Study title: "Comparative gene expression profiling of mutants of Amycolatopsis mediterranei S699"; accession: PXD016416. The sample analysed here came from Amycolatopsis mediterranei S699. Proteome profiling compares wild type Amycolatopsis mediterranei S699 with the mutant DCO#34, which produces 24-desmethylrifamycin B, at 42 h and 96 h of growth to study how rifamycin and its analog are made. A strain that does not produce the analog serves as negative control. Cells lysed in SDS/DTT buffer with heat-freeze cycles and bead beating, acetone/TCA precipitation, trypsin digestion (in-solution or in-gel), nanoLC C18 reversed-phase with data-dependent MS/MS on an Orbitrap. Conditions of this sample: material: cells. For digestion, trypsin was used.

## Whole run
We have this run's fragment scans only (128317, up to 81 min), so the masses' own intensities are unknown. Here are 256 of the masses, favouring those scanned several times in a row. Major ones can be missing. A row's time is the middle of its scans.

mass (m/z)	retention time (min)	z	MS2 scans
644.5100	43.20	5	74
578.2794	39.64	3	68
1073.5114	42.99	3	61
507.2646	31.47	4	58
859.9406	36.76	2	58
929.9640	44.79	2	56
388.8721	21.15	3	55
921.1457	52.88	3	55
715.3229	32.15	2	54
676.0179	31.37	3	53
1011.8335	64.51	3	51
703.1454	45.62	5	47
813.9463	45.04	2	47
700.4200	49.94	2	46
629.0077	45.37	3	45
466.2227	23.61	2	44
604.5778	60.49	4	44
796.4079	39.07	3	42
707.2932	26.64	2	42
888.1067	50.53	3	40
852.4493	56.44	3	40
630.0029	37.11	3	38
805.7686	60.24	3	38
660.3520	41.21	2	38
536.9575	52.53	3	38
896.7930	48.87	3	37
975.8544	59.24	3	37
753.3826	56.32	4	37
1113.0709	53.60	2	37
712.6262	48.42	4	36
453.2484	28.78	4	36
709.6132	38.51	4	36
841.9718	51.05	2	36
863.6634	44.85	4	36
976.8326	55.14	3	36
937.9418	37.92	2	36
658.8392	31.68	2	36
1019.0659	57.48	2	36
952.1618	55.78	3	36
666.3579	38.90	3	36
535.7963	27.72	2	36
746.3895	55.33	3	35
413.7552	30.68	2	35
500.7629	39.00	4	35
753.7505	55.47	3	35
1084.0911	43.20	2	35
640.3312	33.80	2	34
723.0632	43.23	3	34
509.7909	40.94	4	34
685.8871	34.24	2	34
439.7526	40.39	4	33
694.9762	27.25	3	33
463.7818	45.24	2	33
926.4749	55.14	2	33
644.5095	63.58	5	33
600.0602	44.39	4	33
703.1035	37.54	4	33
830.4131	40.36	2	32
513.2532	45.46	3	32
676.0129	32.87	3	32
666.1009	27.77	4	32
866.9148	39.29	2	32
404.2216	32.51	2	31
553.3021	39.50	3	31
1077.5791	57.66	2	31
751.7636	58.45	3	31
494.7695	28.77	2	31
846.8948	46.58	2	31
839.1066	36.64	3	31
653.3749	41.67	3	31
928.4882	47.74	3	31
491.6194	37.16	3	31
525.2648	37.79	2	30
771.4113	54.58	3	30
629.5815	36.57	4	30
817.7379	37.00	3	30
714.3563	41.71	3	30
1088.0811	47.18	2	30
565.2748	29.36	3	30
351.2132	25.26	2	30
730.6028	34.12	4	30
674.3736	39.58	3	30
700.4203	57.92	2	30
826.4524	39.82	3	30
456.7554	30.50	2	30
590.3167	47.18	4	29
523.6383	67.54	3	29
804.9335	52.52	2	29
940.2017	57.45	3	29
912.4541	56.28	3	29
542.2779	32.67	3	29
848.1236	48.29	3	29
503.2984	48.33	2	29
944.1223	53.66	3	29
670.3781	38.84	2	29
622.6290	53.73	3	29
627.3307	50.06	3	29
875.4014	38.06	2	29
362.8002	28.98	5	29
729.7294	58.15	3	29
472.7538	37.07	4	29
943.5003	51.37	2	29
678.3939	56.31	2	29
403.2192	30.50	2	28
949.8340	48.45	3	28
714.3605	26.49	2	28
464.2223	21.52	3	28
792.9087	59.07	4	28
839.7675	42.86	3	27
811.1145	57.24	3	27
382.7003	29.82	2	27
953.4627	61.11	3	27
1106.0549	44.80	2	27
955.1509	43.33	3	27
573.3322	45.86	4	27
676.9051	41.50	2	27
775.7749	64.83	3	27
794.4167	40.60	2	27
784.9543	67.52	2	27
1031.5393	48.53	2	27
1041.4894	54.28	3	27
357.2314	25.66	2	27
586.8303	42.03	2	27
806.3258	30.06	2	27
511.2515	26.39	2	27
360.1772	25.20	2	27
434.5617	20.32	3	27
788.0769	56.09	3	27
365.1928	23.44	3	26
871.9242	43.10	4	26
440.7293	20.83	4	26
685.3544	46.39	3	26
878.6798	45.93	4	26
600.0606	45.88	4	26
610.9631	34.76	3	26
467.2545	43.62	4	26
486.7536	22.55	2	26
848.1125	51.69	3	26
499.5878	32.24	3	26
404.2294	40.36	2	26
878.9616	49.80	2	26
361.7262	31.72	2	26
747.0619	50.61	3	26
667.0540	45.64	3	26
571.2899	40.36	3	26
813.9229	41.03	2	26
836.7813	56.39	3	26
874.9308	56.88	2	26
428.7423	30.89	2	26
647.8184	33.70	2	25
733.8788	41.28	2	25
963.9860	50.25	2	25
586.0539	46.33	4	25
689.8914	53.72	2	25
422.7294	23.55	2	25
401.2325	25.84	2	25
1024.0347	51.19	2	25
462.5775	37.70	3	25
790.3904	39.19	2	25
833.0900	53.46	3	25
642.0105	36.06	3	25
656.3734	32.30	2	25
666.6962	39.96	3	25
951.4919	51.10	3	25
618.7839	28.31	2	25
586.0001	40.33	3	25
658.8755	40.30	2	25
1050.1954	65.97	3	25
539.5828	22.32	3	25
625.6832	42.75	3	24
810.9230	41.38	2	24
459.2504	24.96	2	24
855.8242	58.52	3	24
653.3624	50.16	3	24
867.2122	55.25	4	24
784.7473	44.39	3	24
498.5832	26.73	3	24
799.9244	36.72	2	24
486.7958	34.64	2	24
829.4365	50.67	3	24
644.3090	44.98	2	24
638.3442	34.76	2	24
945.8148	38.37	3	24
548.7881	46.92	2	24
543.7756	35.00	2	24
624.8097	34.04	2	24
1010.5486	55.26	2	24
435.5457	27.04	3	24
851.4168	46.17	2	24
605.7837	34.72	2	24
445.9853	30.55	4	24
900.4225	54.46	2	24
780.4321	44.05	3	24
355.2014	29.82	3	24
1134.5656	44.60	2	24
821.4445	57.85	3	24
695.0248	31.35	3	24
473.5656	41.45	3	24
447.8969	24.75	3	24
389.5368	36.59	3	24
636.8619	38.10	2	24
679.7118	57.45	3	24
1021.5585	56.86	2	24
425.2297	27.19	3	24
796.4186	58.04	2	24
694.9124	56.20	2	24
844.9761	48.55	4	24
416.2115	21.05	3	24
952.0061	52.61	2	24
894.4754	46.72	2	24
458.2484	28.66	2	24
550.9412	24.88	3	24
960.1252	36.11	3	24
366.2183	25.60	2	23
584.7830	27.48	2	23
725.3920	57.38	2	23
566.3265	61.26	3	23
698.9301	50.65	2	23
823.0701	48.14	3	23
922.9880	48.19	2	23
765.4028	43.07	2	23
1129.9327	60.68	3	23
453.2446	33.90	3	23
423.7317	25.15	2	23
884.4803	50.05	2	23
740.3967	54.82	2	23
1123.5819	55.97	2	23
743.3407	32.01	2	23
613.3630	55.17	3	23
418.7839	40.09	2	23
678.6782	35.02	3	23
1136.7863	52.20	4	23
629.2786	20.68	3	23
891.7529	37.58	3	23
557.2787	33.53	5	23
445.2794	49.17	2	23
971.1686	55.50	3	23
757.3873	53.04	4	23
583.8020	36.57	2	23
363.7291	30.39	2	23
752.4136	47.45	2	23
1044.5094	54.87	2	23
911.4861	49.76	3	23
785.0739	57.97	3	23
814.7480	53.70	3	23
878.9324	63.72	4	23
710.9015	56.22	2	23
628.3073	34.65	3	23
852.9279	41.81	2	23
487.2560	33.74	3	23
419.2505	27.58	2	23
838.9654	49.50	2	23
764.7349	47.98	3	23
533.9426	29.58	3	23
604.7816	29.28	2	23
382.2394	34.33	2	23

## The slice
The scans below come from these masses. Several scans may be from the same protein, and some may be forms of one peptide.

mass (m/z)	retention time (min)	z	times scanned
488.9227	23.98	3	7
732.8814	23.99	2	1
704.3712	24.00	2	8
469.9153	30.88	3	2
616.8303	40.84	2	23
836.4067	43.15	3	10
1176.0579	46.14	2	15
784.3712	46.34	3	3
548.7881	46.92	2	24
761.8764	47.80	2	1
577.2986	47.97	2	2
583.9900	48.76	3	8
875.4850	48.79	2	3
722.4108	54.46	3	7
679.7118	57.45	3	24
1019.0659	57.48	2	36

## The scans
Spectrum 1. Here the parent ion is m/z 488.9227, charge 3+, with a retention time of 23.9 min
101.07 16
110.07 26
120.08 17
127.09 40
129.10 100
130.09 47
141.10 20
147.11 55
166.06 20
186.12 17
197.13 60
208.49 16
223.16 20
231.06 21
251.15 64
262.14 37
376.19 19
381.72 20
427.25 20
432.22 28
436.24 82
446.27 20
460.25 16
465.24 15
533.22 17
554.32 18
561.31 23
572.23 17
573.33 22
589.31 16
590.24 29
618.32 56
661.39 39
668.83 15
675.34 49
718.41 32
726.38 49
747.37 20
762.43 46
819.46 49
Peptide matches:
- [Carbamidomethyl]-KDDSSITGKDTLK [speculative]
- KD[Carbamidomethyl]DSSITGKDTLK [speculative]
- KDD[Carbamidomethyl]SSITGKDTLK [speculative]
- K[Carbamidomethyl]DDSSITGKDTLK [speculative]
Source protein: ABC transporter substrate-binding protein (RAM_12015, A0A9R0NUI9), if the peptide is right
Explained peaks (first sequence):
129.10  y1-H2O
147.11  y1
130.09  y1-NH3
762.43  y7
661.39  y6
590.24  b5
381.72  y7++
572.23  b5-H2O
186.12  b1

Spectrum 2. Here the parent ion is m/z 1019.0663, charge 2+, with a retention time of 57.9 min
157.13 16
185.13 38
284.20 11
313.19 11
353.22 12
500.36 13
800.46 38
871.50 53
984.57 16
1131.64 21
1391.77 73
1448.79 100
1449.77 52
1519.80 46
Peptide matches:
- ALVSFAGPYFLAGQDLLVR [firm]
Source protein: ABC transporter substrate-binding protein (RAM_12015, A0A9R0NUI9)
Explained peaks:
1448.79  y13
1391.77  y12
871.50  y8
1519.80  y14
185.13  b2
800.46  y7
1131.64  y10
984.57  y9
157.13  a2
500.36  y4
353.22  b4-H2O
284.20  b3

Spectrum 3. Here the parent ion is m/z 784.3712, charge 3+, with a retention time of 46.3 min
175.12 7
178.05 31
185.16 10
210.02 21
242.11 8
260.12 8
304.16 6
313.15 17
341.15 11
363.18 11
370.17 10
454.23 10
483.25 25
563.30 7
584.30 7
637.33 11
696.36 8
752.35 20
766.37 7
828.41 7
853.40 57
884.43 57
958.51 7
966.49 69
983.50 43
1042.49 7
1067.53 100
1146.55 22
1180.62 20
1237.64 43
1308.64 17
Peptide matches:
- EQTIANGDVNYYVGTYSITDK [good]
Source protein: ABC transporter substrate-binding protein (RAM_12015, A0A9R0NUI9)
Explained peaks:
966.49  y9-NH3
884.43  y8
983.50  y9
483.25  y9-H2O++
1146.55  y10
363.18  y3
341.15  b3-H2O
454.23  b4-H2O
563.30  y5
1042.49  b10
Apparently also in the isolation window: TGTAGLTLTDSVFER, charge 2, m/z 784.40; its peaks: y1 175.12, b3 260.12, y2 304.16, y5 637.33, y6 752.35, y7 853.40, y9 1067.53, y10 1180.62, y11 1237.64

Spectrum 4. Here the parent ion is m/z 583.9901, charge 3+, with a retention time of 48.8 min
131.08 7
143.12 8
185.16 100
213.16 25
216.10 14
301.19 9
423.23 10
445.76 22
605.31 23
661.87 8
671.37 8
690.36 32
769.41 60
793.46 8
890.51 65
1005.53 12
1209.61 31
Peptide matches:
- LVSAGLGFDPEKITFR [good]
Source protein: ABC transporter substrate-binding protein (RAM_12015, A0A9R0NUI9)
Explained peaks:
185.16  a2
890.51  y7
769.41  y14++
690.36  y12++
1209.61  y10
213.16  b2
605.31  y10++
445.76  y7++
216.10  int(SAG)
1005.53  y8
423.23  y3
793.46  y6

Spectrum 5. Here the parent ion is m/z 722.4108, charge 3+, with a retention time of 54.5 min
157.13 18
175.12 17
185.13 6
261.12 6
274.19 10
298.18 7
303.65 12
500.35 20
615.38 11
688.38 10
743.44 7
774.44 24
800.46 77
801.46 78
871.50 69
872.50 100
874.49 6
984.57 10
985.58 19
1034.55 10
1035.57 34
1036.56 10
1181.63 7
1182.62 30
Relative to scan 2, the neutral mass is about 128.09 Da heavier. Shared peaks include scan 2's y4, y7 and y9.
Peptide matches:
- KALVSFAGPYFLAGQDLLVR [firm]
Source protein: ABC transporter substrate-binding protein (RAM_12015, A0A9R0NUI9)
Explained peaks:
801.46  y7 iso1
800.46  y7
871.50  b9
774.44  b8
500.35  y4
157.13  int(AL-CO)
175.12  y1
615.38  y5
274.19  y2
984.57  y9
1034.55  b10
1181.63  b11
743.44  y6
185.13  int(AL)
261.12  int(PY)

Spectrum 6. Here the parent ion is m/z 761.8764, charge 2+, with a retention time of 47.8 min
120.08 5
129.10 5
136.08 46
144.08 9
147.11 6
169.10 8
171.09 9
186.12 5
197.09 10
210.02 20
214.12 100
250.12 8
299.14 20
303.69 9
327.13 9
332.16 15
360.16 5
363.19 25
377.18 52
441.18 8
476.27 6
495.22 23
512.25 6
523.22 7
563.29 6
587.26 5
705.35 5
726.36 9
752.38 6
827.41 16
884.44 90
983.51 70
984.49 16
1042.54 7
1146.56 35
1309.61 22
Relative to scan 3, this peptide measures about 828.35 Da lighter. Shared peaks include that scan's y3, y5, y8, y9 and y10.
Peptide matches:
- VNYYVGTYSITDK [firm]
Source protein: ABC transporter substrate-binding protein (RAM_12015, A0A9R0NUI9)
Explained peaks:
214.12  b2
884.44  y8
983.51  y9
377.18  b3
136.08  imm(Y)
1146.56  y10
363.19  y3
1309.61  y11
299.14  int(YY-CO)
827.41  y7
197.09  b2-NH3
726.36  y6
327.13  int(YY)
441.18  int(NYY)
523.22  b4-NH3
476.27  y4
563.29  y5
147.11  y1
360.16  b3-NH3
186.12  a2
129.10  y1-H2O

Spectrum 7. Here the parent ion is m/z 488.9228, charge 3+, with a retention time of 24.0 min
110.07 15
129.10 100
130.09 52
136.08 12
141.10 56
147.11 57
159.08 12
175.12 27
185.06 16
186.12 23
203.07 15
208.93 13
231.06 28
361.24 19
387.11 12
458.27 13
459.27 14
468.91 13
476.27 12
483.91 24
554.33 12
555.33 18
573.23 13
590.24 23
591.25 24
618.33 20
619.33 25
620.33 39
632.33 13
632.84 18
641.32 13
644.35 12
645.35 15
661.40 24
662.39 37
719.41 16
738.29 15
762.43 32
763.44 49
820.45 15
Peptide matches:
- [Carbamidomethyl]-KDDSSITGKDTLK [tentative]
- KD[Carbamidomethyl]DSSITGKDTLK [speculative]
- KDD[Carbamidomethyl]SSITGKDTLK [speculative]
- K[Carbamidomethyl]DDSSITGKDTLK [speculative]
Source protein: ABC transporter substrate-binding protein (RAM_12015, A0A9R0NUI9), if the peptide is right
Explained peaks (first sequence):
129.10  y1-H2O
147.11  y1
130.09  y1-NH3
762.43  y7
186.12  b1
590.24  b5
361.24  y3
476.27  y4
644.35  y6-NH3

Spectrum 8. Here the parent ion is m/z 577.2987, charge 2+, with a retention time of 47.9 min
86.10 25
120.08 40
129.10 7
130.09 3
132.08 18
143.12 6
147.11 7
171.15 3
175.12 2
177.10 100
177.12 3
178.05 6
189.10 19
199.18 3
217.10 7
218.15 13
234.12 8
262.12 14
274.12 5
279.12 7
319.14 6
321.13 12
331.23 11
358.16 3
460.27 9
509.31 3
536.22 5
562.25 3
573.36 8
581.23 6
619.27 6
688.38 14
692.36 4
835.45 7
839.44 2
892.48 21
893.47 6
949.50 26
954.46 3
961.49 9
Peptide matches:
- [Carbamidomethyl]-FGGFDIEIAK [good]
Source protein: ABC transporter substrate-binding protein (RAM_12015, A0A9R0NUI9)
Explained peaks:
177.10  a1
120.08  imm(F)
949.50  y9
86.10  imm(L/I)
892.48  y8
262.12  b2
688.38  y6
218.15  y2
331.23  y3
460.27  y4
234.12  a2
573.36  y5
835.45  y7
129.10  y1-H2O
147.11  y1
319.14  b3
581.23  b5
130.09  y1-NH3
358.16  int(DIE)

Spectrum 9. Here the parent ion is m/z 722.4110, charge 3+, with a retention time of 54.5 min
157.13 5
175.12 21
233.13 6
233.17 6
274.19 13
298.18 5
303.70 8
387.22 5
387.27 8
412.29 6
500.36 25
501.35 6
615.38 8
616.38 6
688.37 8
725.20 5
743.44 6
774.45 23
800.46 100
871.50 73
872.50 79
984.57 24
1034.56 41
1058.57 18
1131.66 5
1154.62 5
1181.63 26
The same precursor as scan 5 and at about the same time. Shared peaks include scan 5's b11, y1, y2, y4, y5, y6, y7 and y9.
Peptide matches:
- KALVSFAGPYFLAGQDLLVR [firm]
Source protein: ABC transporter substrate-binding protein (RAM_12015, A0A9R0NUI9)
Explained peaks:
800.46  y7
872.50  b9 iso1
871.50  b9
1034.56  b10
1181.63  b11
500.36  y4
984.57  y9
774.45  b8
175.12  y1
274.19  y2
615.38  y5
387.27  y3
412.29  b4
743.44  y6
1131.66  y10

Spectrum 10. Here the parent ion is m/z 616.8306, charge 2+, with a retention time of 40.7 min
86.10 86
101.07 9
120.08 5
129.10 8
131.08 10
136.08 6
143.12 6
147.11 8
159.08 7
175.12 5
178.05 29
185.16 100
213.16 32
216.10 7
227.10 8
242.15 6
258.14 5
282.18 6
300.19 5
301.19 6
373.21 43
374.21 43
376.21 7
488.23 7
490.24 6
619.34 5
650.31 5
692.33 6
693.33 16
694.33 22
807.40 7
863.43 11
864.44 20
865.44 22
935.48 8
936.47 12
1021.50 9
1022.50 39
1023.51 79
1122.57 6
Relative to scan 4, this peptide measures about 517.30 Da lighter. Shared peaks include that scan's b2. Shifted by that mass: scan 4's y7 to 373.21 (y3 here), y8 to 488.23 (y4 here), y10 to 692.33 (y6 here).
Peptide matches:
- LVSAGLGFDPEK [firm]
Source protein: ABC transporter substrate-binding protein (RAM_12015, A0A9R0NUI9)
Explained peaks:
185.16  a2
86.10  imm(L/I)
373.21  y3
213.16  b2
131.08  int(SA-CO)
129.10  y1-H2O
147.11  y1
227.10  int(PE)
216.10  int(SAG)
159.08  int(SA)
488.23  y4
242.15  int(AGL)
692.33  y6
282.18  b3-H2O
120.08  imm(F)
300.19  b3
258.14  y2-H2O

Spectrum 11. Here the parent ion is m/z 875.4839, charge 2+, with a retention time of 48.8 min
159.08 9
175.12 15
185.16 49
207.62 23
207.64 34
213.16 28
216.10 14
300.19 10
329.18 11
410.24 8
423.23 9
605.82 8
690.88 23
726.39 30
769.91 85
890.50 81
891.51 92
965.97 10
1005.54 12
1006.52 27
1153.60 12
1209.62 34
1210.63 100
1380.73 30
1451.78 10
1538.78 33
Same neutral mass as scan 4, in a different charge state and at about the same time. The peaks in common include scan 4's b2, y3, y7, y8 and y10.
Peptide matches:
- LVSAGLGFDPEKITFR [good]
Source protein: ABC transporter substrate-binding protein (RAM_12015, A0A9R0NUI9)
Explained peaks:
891.51  y7 iso1
890.50  y7
185.16  a2
1209.62  y10
213.16  b2
175.12  y1
216.10  int(SAG)
1005.54  y8
329.18  int(SAGL)
300.19  b3
423.23  y3
410.24  b5-H2O

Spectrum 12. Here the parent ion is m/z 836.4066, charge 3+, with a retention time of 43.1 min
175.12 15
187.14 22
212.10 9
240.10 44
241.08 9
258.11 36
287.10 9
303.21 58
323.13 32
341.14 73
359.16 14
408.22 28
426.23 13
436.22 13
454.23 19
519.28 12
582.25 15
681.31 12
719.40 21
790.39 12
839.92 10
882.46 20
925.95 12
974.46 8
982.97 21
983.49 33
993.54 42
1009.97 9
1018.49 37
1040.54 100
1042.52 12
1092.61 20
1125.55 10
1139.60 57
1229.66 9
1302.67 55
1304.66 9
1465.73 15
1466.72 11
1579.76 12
Compared with scan 3, the neutral mass is about 156.11 Da heavier. Shifted by that mass: scan 3's y3 to 519.28 (y4 here), y5 to 719.40 (y6 here), y8 to 1040.54 (y9 here), y9 to 1139.60 (y10 here), y10 to 1302.67 (y11 here).
Peptide matches:
- EQTIANGDVNYYVGTYSITDKR [firm]
Source protein: ABC transporter substrate-binding protein (RAM_12015, A0A9R0NUI9)
Explained peaks:
1040.54  y9
341.14  b3-H2O
303.21  y2
1139.60  y10
1302.67  y11
240.10  b2-H2O
1018.49  y18++
258.11  b2
982.97  y17++
719.40  y6
882.46  y7
454.23  b4-H2O
1465.73  y12
175.12  y1
359.16  b3
925.95  y16++
519.28  y4
1579.76  y13
790.39  y13++
1125.55  y20++
839.92  y14++
287.10  int(NGD)
1009.97  y18-NH3++
241.08  b2-NH3
974.46  y17-NH3++

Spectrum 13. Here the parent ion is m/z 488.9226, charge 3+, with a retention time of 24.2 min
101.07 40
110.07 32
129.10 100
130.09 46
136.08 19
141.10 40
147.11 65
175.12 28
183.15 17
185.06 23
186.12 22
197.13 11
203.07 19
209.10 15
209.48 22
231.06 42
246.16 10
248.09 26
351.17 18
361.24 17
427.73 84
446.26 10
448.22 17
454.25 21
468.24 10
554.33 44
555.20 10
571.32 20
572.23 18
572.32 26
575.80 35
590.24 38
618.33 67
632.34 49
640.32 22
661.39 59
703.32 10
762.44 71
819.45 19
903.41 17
Peptide matches:
- [Carbamidomethyl]-KDDSSITGKDTLK [fair]
- K[Carbamidomethyl]DDSSITGKDTLK [speculative]
Source protein: ABC transporter substrate-binding protein (RAM_12015, A0A9R0NUI9)
Explained peaks (first sequence):
129.10  y1-H2O
762.44  y7
147.11  y1
661.39  y6
130.09  y1-NH3
590.24  b5
640.32  y12++
186.12  b1
572.23  b5-H2O
361.24  y3
703.32  b6

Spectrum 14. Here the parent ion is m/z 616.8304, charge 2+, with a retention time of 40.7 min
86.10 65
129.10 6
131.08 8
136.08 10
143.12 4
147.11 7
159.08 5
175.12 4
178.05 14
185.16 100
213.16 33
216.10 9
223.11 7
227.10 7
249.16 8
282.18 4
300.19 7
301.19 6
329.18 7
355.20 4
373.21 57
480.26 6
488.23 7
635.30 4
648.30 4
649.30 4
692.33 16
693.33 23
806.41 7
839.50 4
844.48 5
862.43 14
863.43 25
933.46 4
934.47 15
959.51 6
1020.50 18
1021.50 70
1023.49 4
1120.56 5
Same precursor as scan 10 and at about the same time. Recurring here: that scan's b2, b3, y1, y3, y4 and y6.
Peptide matches:
- LVSAGLGFDPEK [firm]
Source protein: ABC transporter substrate-binding protein (RAM_12015, A0A9R0NUI9)
Explained peaks:
185.16  a2
86.10  imm(L/I)
373.21  y3
213.16  b2
1020.50  y10
692.33  y6
862.43  y8
216.10  int(SAG)
131.08  int(SA-CO)
488.23  y4
227.10  int(PE)
147.11  y1
329.18  int(SAGL)
300.19  b3
129.10  y1-H2O
159.08  int(SA)
282.18  b3-H2O
355.20  y3-H2O
635.30  y5

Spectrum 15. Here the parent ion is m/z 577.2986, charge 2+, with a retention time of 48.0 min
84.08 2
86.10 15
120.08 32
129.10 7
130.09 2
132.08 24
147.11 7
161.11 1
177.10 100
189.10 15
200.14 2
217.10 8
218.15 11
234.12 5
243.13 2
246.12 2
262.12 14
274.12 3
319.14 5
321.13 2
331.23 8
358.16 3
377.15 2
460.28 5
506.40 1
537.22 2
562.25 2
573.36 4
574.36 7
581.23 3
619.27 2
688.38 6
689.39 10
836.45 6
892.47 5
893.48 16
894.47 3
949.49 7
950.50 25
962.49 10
The same precursor as scan 8 and at about the same time. Shared peaks include that scan's y1, y2, y3, y4, y5, y6, y8 and y9.
Peptide matches:
- [Carbamidomethyl]-FGGFDIEIAK [good]
Source protein: ABC transporter substrate-binding protein (RAM_12015, A0A9R0NUI9)
Explained peaks:
177.10  a1
120.08  imm(F)
86.10  imm(L/I)
262.12  b2
218.15  y2
331.23  y3
129.10  y1-H2O
147.11  y1
949.49  y9
688.38  y6
892.47  y8
460.28  y4
234.12  a2
319.14  b3
573.36  y5
358.16  int(DIE)
581.23  b5
200.14  y2-H2O
84.08  imm(K-NH3)
243.13  int(IE)
377.15  int(GGFD)
130.09  y1-NH3

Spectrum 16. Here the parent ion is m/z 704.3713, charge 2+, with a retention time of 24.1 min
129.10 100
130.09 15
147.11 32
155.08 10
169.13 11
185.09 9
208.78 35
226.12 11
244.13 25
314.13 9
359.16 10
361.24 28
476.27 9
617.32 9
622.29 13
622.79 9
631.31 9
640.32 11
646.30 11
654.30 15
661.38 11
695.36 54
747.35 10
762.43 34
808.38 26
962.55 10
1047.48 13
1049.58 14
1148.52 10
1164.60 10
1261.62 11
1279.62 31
Peptide matches:
- KDDSSITGKDTLK [firm]
Source protein: ABC transporter substrate-binding protein (RAM_12015, A0A9R0NUI9)
Explained peaks:
129.10  y1-H2O
695.36  parent-H2O++
762.43  y7
147.11  y1
1279.62  y12
361.24  y3
244.13  b2
130.09  y1-NH3
1049.58  y10
1047.48  b10
640.32  y12++
661.38  y6
226.12  b2-H2O
1261.62  b12
646.30  b6
747.35  b7
359.16  b3
962.55  y9
1164.60  y11
1148.52  b11
631.31  b12++
476.27  y4

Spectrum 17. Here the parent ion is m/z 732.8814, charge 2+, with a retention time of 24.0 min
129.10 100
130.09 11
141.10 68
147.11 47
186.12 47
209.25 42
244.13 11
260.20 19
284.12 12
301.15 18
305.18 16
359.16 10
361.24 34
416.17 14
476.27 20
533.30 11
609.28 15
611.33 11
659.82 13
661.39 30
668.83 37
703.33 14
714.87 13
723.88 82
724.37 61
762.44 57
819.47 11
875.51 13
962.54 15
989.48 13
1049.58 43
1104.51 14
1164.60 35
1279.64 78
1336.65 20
Relative to scan 16, the neutral mass is about 57.02 Da heavier. Shared peaks include that scan's y3, y4, y6, y7, y9, y10, y11 and y12. Shifted by that mass, divided by the ion's charge: that scan's b2 to 301.15, b3 to 416.17, b6 to 703.33, b10 to 1104.51, b12++ to 659.82.
Peptide matches:
- [Carbamidomethyl]-KDDSSITGKDTLK [tentative]
- KD[Carbamidomethyl]DSSITGKDTLK [speculative]
Source protein: ABC transporter substrate-binding protein (RAM_12015, A0A9R0NUI9), if the peptide is right
Explained peaks (first sequence):
129.10  y1-H2O
723.88  parent-H2O++
1279.64  y12
724.37  parent-NH3++
762.44  y7
147.11  y1
186.12  b1
1049.58  y10
1164.60  y11
361.24  y3
661.39  y6
476.27  y4
260.20  y2
301.15  b2
962.54  y9
1104.51  b10
703.33  b6
416.17  b3
875.51  y8
989.48  b9
659.82  b12++
284.12  b2-NH3
130.09  y1-NH3
244.13  int(KD)

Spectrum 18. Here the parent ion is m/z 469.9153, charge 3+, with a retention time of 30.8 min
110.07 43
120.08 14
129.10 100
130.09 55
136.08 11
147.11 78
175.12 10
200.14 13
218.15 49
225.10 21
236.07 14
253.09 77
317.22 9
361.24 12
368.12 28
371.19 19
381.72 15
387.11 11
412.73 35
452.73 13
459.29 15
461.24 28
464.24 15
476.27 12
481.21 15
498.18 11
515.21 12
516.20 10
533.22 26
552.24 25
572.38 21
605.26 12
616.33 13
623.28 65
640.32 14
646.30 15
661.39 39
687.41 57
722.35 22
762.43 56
Same neutral mass as scan 16, at another charge, but 7 min later. The peaks in common include that scan's b6, y1, y3, y4, y6, y7 and y12++.
Peptide matches:
- KDDSSITGKDTLK [firm]
Source protein: ABC transporter substrate-binding protein (RAM_12015, A0A9R0NUI9)
Explained peaks:
129.10  y1-H2O
147.11  y1
762.43  y7
130.09  y1-NH3
661.39  y6
533.22  b5
646.30  b6
381.72  y7++
464.24  parent-NH3+++
640.32  y12++
476.27  y4
361.24  y3
515.21  b5-H2O
516.20  b5-NH3
Apparently also in the isolation window: DHDIAAVAK, charge 2, m/z 470.25; its peaks: y2 218.15, b2 253.09, y3 317.22, b3 368.12, y5 459.29, b4 481.21, b5 552.24, b6 623.28, y7 687.41, b7 722.35

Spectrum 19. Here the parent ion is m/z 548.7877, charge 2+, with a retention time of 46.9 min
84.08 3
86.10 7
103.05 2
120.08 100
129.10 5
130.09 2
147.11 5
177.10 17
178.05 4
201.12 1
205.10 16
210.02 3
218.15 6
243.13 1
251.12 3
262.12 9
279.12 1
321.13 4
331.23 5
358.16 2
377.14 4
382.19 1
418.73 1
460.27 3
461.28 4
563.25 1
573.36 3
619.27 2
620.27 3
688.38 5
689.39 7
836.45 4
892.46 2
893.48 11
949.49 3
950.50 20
Against scan 15, this peptide measures about 57.02 Da lighter. Shared peaks include scan 15's y1, y2, y3, y4, y5, y6, y8 and y9. Shifted by that mass: scan 15's b2 to 205.10, b3 to 262.12.
Peptide matches:
- FGGFDIEIAK [firm]
Source protein: ABC transporter substrate-binding protein (RAM_12015, A0A9R0NUI9)
Explained peaks:
120.08  imm(F)
177.10  a2
205.10  b2
262.12  b3
86.10  imm(L/I)
218.15  y2
688.38  y6
147.11  y1
129.10  y1-H2O
331.23  y3
377.14  int(GGFD)
949.49  y9
460.27  y4
84.08  imm(K-NH3)
573.36  y5
358.16  int(DIE)
892.46  y8
130.09  y1-NH3
243.13  int(IE)
201.12  y2-NH3

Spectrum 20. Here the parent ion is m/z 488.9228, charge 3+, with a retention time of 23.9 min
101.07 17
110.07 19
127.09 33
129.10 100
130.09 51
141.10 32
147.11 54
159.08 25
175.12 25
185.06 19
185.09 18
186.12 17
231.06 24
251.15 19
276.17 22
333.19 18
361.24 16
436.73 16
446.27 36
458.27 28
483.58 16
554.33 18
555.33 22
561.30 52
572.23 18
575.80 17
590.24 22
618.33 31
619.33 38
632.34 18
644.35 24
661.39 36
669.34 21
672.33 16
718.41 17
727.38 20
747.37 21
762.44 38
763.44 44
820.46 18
Relative to scan 16, the neutral mass is about 57.02 Da heavier. Shared peaks include scan 16's y1, y3, y6 and y7.
Peptide matches:
- [Carbamidomethyl]-KDDSSITGKDTLK [fair]
- K[Carbamidomethyl]DDSSITGKDTLK [speculative]
- KD[Carbamidomethyl]DSSITGKDTLK [speculative]
- KDD[Carbamidomethyl]SSITGKDTLK [speculative]
Source protein: ABC transporter substrate-binding protein (RAM_12015, A0A9R0NUI9)
Explained peaks (first sequence):
129.10  y1-H2O
147.11  y1
130.09  y1-NH3
762.44  y7
661.39  y6
590.24  b5
572.23  b5-H2O
186.12  b1
361.24  y3

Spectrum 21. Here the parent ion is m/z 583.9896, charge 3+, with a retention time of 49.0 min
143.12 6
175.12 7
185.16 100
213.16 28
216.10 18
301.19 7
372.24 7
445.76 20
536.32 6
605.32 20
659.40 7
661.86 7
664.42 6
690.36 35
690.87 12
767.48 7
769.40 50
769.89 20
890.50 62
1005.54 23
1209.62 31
The same precursor as scan 4 and at about the same time. The peaks in common include that scan's b2, y7, y7++, y8, y10, y10++, y12++ and y14++.
Peptide matches:
- LVSAGLGFDPEKITFR [firm]
Source protein: ABC transporter substrate-binding protein (RAM_12015, A0A9R0NUI9)
Explained peaks:
185.16  a2
890.50  y7
769.40  y14++
690.36  y12++
1209.62  y10
213.16  b2
1005.54  y8
605.32  y10++
445.76  y7++
216.10  int(SAG)
175.12  y1
661.86  y11++
664.42  y5
536.32  y4

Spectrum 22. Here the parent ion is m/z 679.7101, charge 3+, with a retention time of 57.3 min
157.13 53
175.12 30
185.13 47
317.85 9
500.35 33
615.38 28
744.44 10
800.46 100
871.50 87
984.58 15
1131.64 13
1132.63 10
Same neutral mass as scan 2, at another charge. Recurring here: that scan's b2, y4, y7, y8, y9 and y10.
Peptide matches:
- ALVSFAGPYFLAGQDLLVR [good]
Source protein: ABC transporter substrate-binding protein (RAM_12015, A0A9R0NUI9)
Explained peaks:
800.46  y7
871.50  y8
157.13  a2
185.13  b2
500.35  y4
175.12  y1
615.38  y5
984.58  y9
1131.64  y10

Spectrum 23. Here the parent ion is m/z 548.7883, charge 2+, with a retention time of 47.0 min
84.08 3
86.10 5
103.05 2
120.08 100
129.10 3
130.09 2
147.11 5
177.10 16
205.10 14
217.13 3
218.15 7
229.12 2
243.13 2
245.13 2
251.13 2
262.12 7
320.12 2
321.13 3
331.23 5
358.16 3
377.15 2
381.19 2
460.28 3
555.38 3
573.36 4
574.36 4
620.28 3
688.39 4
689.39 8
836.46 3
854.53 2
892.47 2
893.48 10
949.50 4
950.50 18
The same precursor as scan 19 and at about the same time. Recurring here: scan 19's y1, y2, y3, y4, y5, y6, y8 and y9.
Peptide matches:
- FGGFDIEIAK [firm]
Source protein: ABC transporter substrate-binding protein (RAM_12015, A0A9R0NUI9)
Explained peaks:
120.08  imm(F)
177.10  a2
205.10  b2
262.12  b3
218.15  y2
147.11  y1
86.10  imm(L/I)
331.23  y3
688.39  y6
949.50  y9
573.36  y5
129.10  y1-H2O
358.16  int(DIE)
460.28  y4
84.08  imm(K-NH3)
377.15  int(GGFD)
130.09  y1-NH3
892.47  y8
243.13  int(IE)
229.12  int(DI)
320.12  int(GFD)

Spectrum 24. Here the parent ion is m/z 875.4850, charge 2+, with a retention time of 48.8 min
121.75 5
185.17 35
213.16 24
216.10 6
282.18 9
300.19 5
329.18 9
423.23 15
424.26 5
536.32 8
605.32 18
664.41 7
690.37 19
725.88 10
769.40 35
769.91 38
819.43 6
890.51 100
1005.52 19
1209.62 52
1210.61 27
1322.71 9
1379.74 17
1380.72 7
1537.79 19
Same precursor as scan 11 and at about the same time. Shared peaks include that scan's b2, b3, y3, y7, y8 and y10.
Peptide matches:
- LVSAGLGFDPEKITFR [firm]
Source protein: ABC transporter substrate-binding protein (RAM_12015, A0A9R0NUI9)
Explained peaks:
890.51  y7
1209.62  y10
185.17  a2
769.40  y14++
213.16  b2
1005.52  y8
690.37  y12++
1537.79  y14
605.32  y10++
1379.74  y12
423.23  y3
725.88  y13++
329.18  int(SAGL)
1322.71  y11
282.18  b3-H2O
536.32  y4
664.41  y5
216.10  int(SAG)
300.19  b3

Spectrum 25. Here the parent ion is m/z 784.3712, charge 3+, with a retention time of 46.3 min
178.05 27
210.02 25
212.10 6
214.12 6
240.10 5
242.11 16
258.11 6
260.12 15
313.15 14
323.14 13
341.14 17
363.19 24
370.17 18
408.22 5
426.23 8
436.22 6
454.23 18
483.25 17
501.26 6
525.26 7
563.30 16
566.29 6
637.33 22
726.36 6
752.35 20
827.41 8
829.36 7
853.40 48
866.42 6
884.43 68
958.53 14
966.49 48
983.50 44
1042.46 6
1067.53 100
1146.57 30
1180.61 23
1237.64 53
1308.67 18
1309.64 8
The same precursor as scan 3 and at about the same time. Recurring here: scan 3's y3, y5, y8, y9 and y10.
Peptide matches:
- EQTIANGDVNYYVGTYSITDK [firm]
Source protein: ABC transporter substrate-binding protein (RAM_12015, A0A9R0NUI9)
Explained peaks:
884.43  y8
966.49  y9-NH3
983.50  y9
1146.57  y10
363.19  y3
454.23  b4-H2O
483.25  y9-H2O++
341.14  b3-H2O
563.30  y5
1309.64  y11
827.41  y7
829.36  b8
525.26  b5-H2O
866.42  y8-H2O
214.12  int(VN)
726.36  y6
258.11  b2
240.10  b2-H2O
Apparently also in the isolation window: TGTAGLTLTDSVFER, charge 2, m/z 784.40; its peaks: b3 260.12, b6 501.26, y5 637.33, y6 752.35, y7 853.40, y9 1067.53, y11 1237.64, y12 1308.67

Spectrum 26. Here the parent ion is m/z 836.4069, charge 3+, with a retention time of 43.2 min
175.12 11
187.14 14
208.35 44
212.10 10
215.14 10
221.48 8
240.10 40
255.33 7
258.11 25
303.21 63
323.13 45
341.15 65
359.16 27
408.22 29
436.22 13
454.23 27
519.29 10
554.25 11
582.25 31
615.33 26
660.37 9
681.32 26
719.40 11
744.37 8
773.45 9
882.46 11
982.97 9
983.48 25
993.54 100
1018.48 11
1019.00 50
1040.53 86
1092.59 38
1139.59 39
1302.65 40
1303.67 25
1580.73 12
Same precursor as scan 12 and at about the same time. Recurring here: that scan's y4, y6, y7, y9, y10, y11, y17++ and y18++.
Peptide matches:
- EQTIANGDVNYYVGTYSITDKR [firm]
Source protein: ABC transporter substrate-binding protein (RAM_12015, A0A9R0NUI9)
Explained peaks:
1040.53  y9
341.15  b3-H2O
303.21  y2
240.10  b2-H2O
1302.65  y11
1139.59  y10
359.16  b3
454.23  b4-H2O
258.11  b2
187.14  int(TI-CO)
1018.48  y18++
882.46  y7
175.12  y1
719.40  y6
519.29  y4
215.14  int(TI)
982.97  y17++

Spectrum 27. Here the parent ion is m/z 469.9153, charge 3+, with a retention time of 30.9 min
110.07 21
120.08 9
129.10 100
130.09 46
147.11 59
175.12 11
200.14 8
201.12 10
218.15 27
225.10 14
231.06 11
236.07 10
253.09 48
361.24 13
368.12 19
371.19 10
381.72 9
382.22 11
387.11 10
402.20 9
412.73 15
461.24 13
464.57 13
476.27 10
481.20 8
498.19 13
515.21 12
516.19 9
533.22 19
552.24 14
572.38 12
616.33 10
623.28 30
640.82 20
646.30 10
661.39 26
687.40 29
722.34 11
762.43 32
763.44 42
The same precursor as scan 18 and at about the same time. Shared peaks include that scan's b5, b6, y1, y3, y4, y6, y7 and y7++.
Peptide matches:
- KDDSSITGKDTLK [firm]
Source protein: ABC transporter substrate-binding protein (RAM_12015, A0A9R0NUI9)
Explained peaks:
129.10  y1-H2O
147.11  y1
130.09  y1-NH3
762.43  y7
661.39  y6
533.22  b5
361.24  y3
515.21  b5-H2O
646.30  b6
476.27  y4
516.19  b5-NH3
402.20  int(TGKD)
381.72  y7++
Apparently also in the isolation window: DHDIAAVAK, charge 2, m/z 470.25; its peaks: y2 218.15, b2 253.09, b3 368.12, b4 481.20, b5 552.24, y6 572.38, b6 623.28, y7 687.40, b7 722.34

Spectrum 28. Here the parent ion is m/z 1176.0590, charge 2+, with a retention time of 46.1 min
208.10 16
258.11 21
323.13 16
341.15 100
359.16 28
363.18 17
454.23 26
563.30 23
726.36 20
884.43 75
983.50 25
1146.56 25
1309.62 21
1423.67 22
The same neutral mass as scan 3, at another charge and at about the same time. The peaks in common include that scan's y3, y5, y8, y9 and y10.
Peptide matches:
- EQTIANGDVNYYVGTYSITDK [firm]
Source protein: ABC transporter substrate-binding protein (RAM_12015, A0A9R0NUI9)
Explained peaks:
341.15  b3-H2O
884.43  y8
359.16  b3
454.23  b4-H2O
1146.56  y10
983.50  y9
563.30  y5
1423.67  y12
1309.62  y11
258.11  b2
726.36  y6
363.18  y3

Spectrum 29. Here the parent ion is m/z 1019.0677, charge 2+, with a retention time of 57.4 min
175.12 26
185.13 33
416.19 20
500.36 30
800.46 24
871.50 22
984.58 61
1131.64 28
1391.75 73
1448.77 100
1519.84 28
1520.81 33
Same precursor as scan 2. Shared peaks include that scan's b2, y4, y7, y8, y9, y10, y12 and y13.
Peptide matches:
- ALVSFAGPYFLAGQDLLVR [firm]
Source protein: ABC transporter substrate-binding protein (RAM_12015, A0A9R0NUI9)
Explained peaks:
1448.77  y13
1391.75  y12
984.58  y9
185.13  b2
500.36  y4
1131.64  y10
1519.84  y14
175.12  y1
800.46  y7
871.50  y8

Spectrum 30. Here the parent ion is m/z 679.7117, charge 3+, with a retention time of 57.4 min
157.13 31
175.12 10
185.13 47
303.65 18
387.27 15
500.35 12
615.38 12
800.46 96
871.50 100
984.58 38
The same neutral mass as scan 2, at another charge and at about the same time. The peaks in common include that scan's b2, y4, y7, y8 and y9.
Peptide matches:
- ALVSFAGPYFLAGQDLLVR [good]
Source protein: ABC transporter substrate-binding protein (RAM_12015, A0A9R0NUI9)
Explained peaks:
871.50  y8
800.46  y7
185.13  b2
984.58  y9
157.13  a2
387.27  y3
615.38  y5
500.35  y4
175.12  y1

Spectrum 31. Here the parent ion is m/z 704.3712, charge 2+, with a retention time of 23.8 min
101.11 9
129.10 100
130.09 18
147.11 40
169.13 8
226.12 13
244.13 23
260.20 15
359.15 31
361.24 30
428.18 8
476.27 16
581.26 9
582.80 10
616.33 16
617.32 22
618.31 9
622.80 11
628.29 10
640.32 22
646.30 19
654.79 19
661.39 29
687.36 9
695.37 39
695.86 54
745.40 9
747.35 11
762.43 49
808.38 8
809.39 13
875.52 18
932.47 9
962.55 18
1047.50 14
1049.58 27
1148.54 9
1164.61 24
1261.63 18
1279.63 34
The same precursor as scan 16 and at about the same time. Shared peaks include scan 16's y4, y6, y7, y9, y10, y11, y12 and y12++.
Peptide matches:
- KDDSSITGKDTLK [firm]
Source protein: ABC transporter substrate-binding protein (RAM_12015, A0A9R0NUI9)
Explained peaks:
129.10  y1-H2O
695.86  parent-NH3++
762.43  y7
147.11  y1
695.37  parent-H2O++
1279.63  y12
359.15  b3
361.24  y3
661.39  y6
1049.58  y10
1164.61  y11
244.13  b2
640.32  y12++
646.30  b6
875.52  y8
1261.63  b12
962.55  y9
130.09  y1-NH3
476.27  y4
260.20  y2
1047.50  b10
226.12  b2-H2O
747.35  b7
622.80  b12-NH3++
582.80  y11++
628.29  b6-H2O
932.47  b9
1148.54  b11
618.31  a6
101.11  a1
428.18  b4-H2O

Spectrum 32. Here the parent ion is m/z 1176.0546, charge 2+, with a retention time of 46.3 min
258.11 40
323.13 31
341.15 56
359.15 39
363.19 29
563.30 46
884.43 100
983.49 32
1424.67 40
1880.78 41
The same neutral mass as scan 3, in a different charge state and at about the same time. The peaks in common include scan 3's y3, y5, y8 and y9.
Peptide matches:
- EQTIANGDVNYYVGTYSITDK [good]
Source protein: ABC transporter substrate-binding protein (RAM_12015, A0A9R0NUI9)
Explained peaks:
884.43  y8
341.15  b3-H2O
563.30  y5
258.11  b2
359.15  b3
983.49  y9
363.19  y3

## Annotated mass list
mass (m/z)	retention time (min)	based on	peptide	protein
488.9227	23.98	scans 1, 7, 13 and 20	[Carbamidomethyl]-KDDSSITGKDTLK (site uncertain)	ABC transporter substrate-binding protein (A0A9R0NUI9)
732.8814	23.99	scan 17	[Carbamidomethyl]-KDDSSITGKDTLK (uncertain)	ABC transporter substrate-binding protein (A0A9R0NUI9), if the peptide is right
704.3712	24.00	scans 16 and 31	KDDSSITGKDTLK	ABC transporter substrate-binding protein (A0A9R0NUI9)
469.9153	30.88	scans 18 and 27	KDDSSITGKDTLK	ABC transporter substrate-binding protein (A0A9R0NUI9)
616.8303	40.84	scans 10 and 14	LVSAGLGFDPEK	ABC transporter substrate-binding protein (A0A9R0NUI9)
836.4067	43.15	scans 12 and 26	EQTIANGDVNYYVGTYSITDKR	ABC transporter substrate-binding protein (A0A9R0NUI9)
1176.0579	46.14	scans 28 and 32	EQTIANGDVNYYVGTYSITDK	ABC transporter substrate-binding protein (A0A9R0NUI9)
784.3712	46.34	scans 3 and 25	EQTIANGDVNYYVGTYSITDK	ABC transporter substrate-binding protein (A0A9R0NUI9)
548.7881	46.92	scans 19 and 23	FGGFDIEIAK	ABC transporter substrate-binding protein (A0A9R0NUI9)
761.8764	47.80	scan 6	VNYYVGTYSITDK	ABC transporter substrate-binding protein (A0A9R0NUI9)
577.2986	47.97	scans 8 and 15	[Carbamidomethyl]-FGGFDIEIAK	ABC transporter substrate-binding protein (A0A9R0NUI9)
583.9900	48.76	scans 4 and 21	LVSAGLGFDPEKITFR	ABC transporter substrate-binding protein (A0A9R0NUI9)
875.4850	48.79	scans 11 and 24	LVSAGLGFDPEKITFR	ABC transporter substrate-binding protein (A0A9R0NUI9)
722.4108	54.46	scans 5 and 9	KALVSFAGPYFLAGQDLLVR	ABC transporter substrate-binding protein (A0A9R0NUI9)
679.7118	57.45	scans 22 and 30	ALVSFAGPYFLAGQDLLVR	ABC transporter substrate-binding protein (A0A9R0NUI9)
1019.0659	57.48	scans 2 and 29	ALVSFAGPYFLAGQDLLVR	ABC transporter substrate-binding protein (A0A9R0NUI9)

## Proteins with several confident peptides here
- Scans 2, 3, 4, 5, 6, 8, 9, 10, 11, 12, 13, 14, 15, 16, 18, 19, 20, 21, 22, 23, 24, 25, 26, 27, 28, 29, 30, 31 and 32: 9 peptides of ABC transporter substrate-binding protein (RAM_12015, A0A9R0NUI9). These scans cover residues 92-117 and 125-179 of its 308 residues. Scans 1, 7 and 17 may belong here too.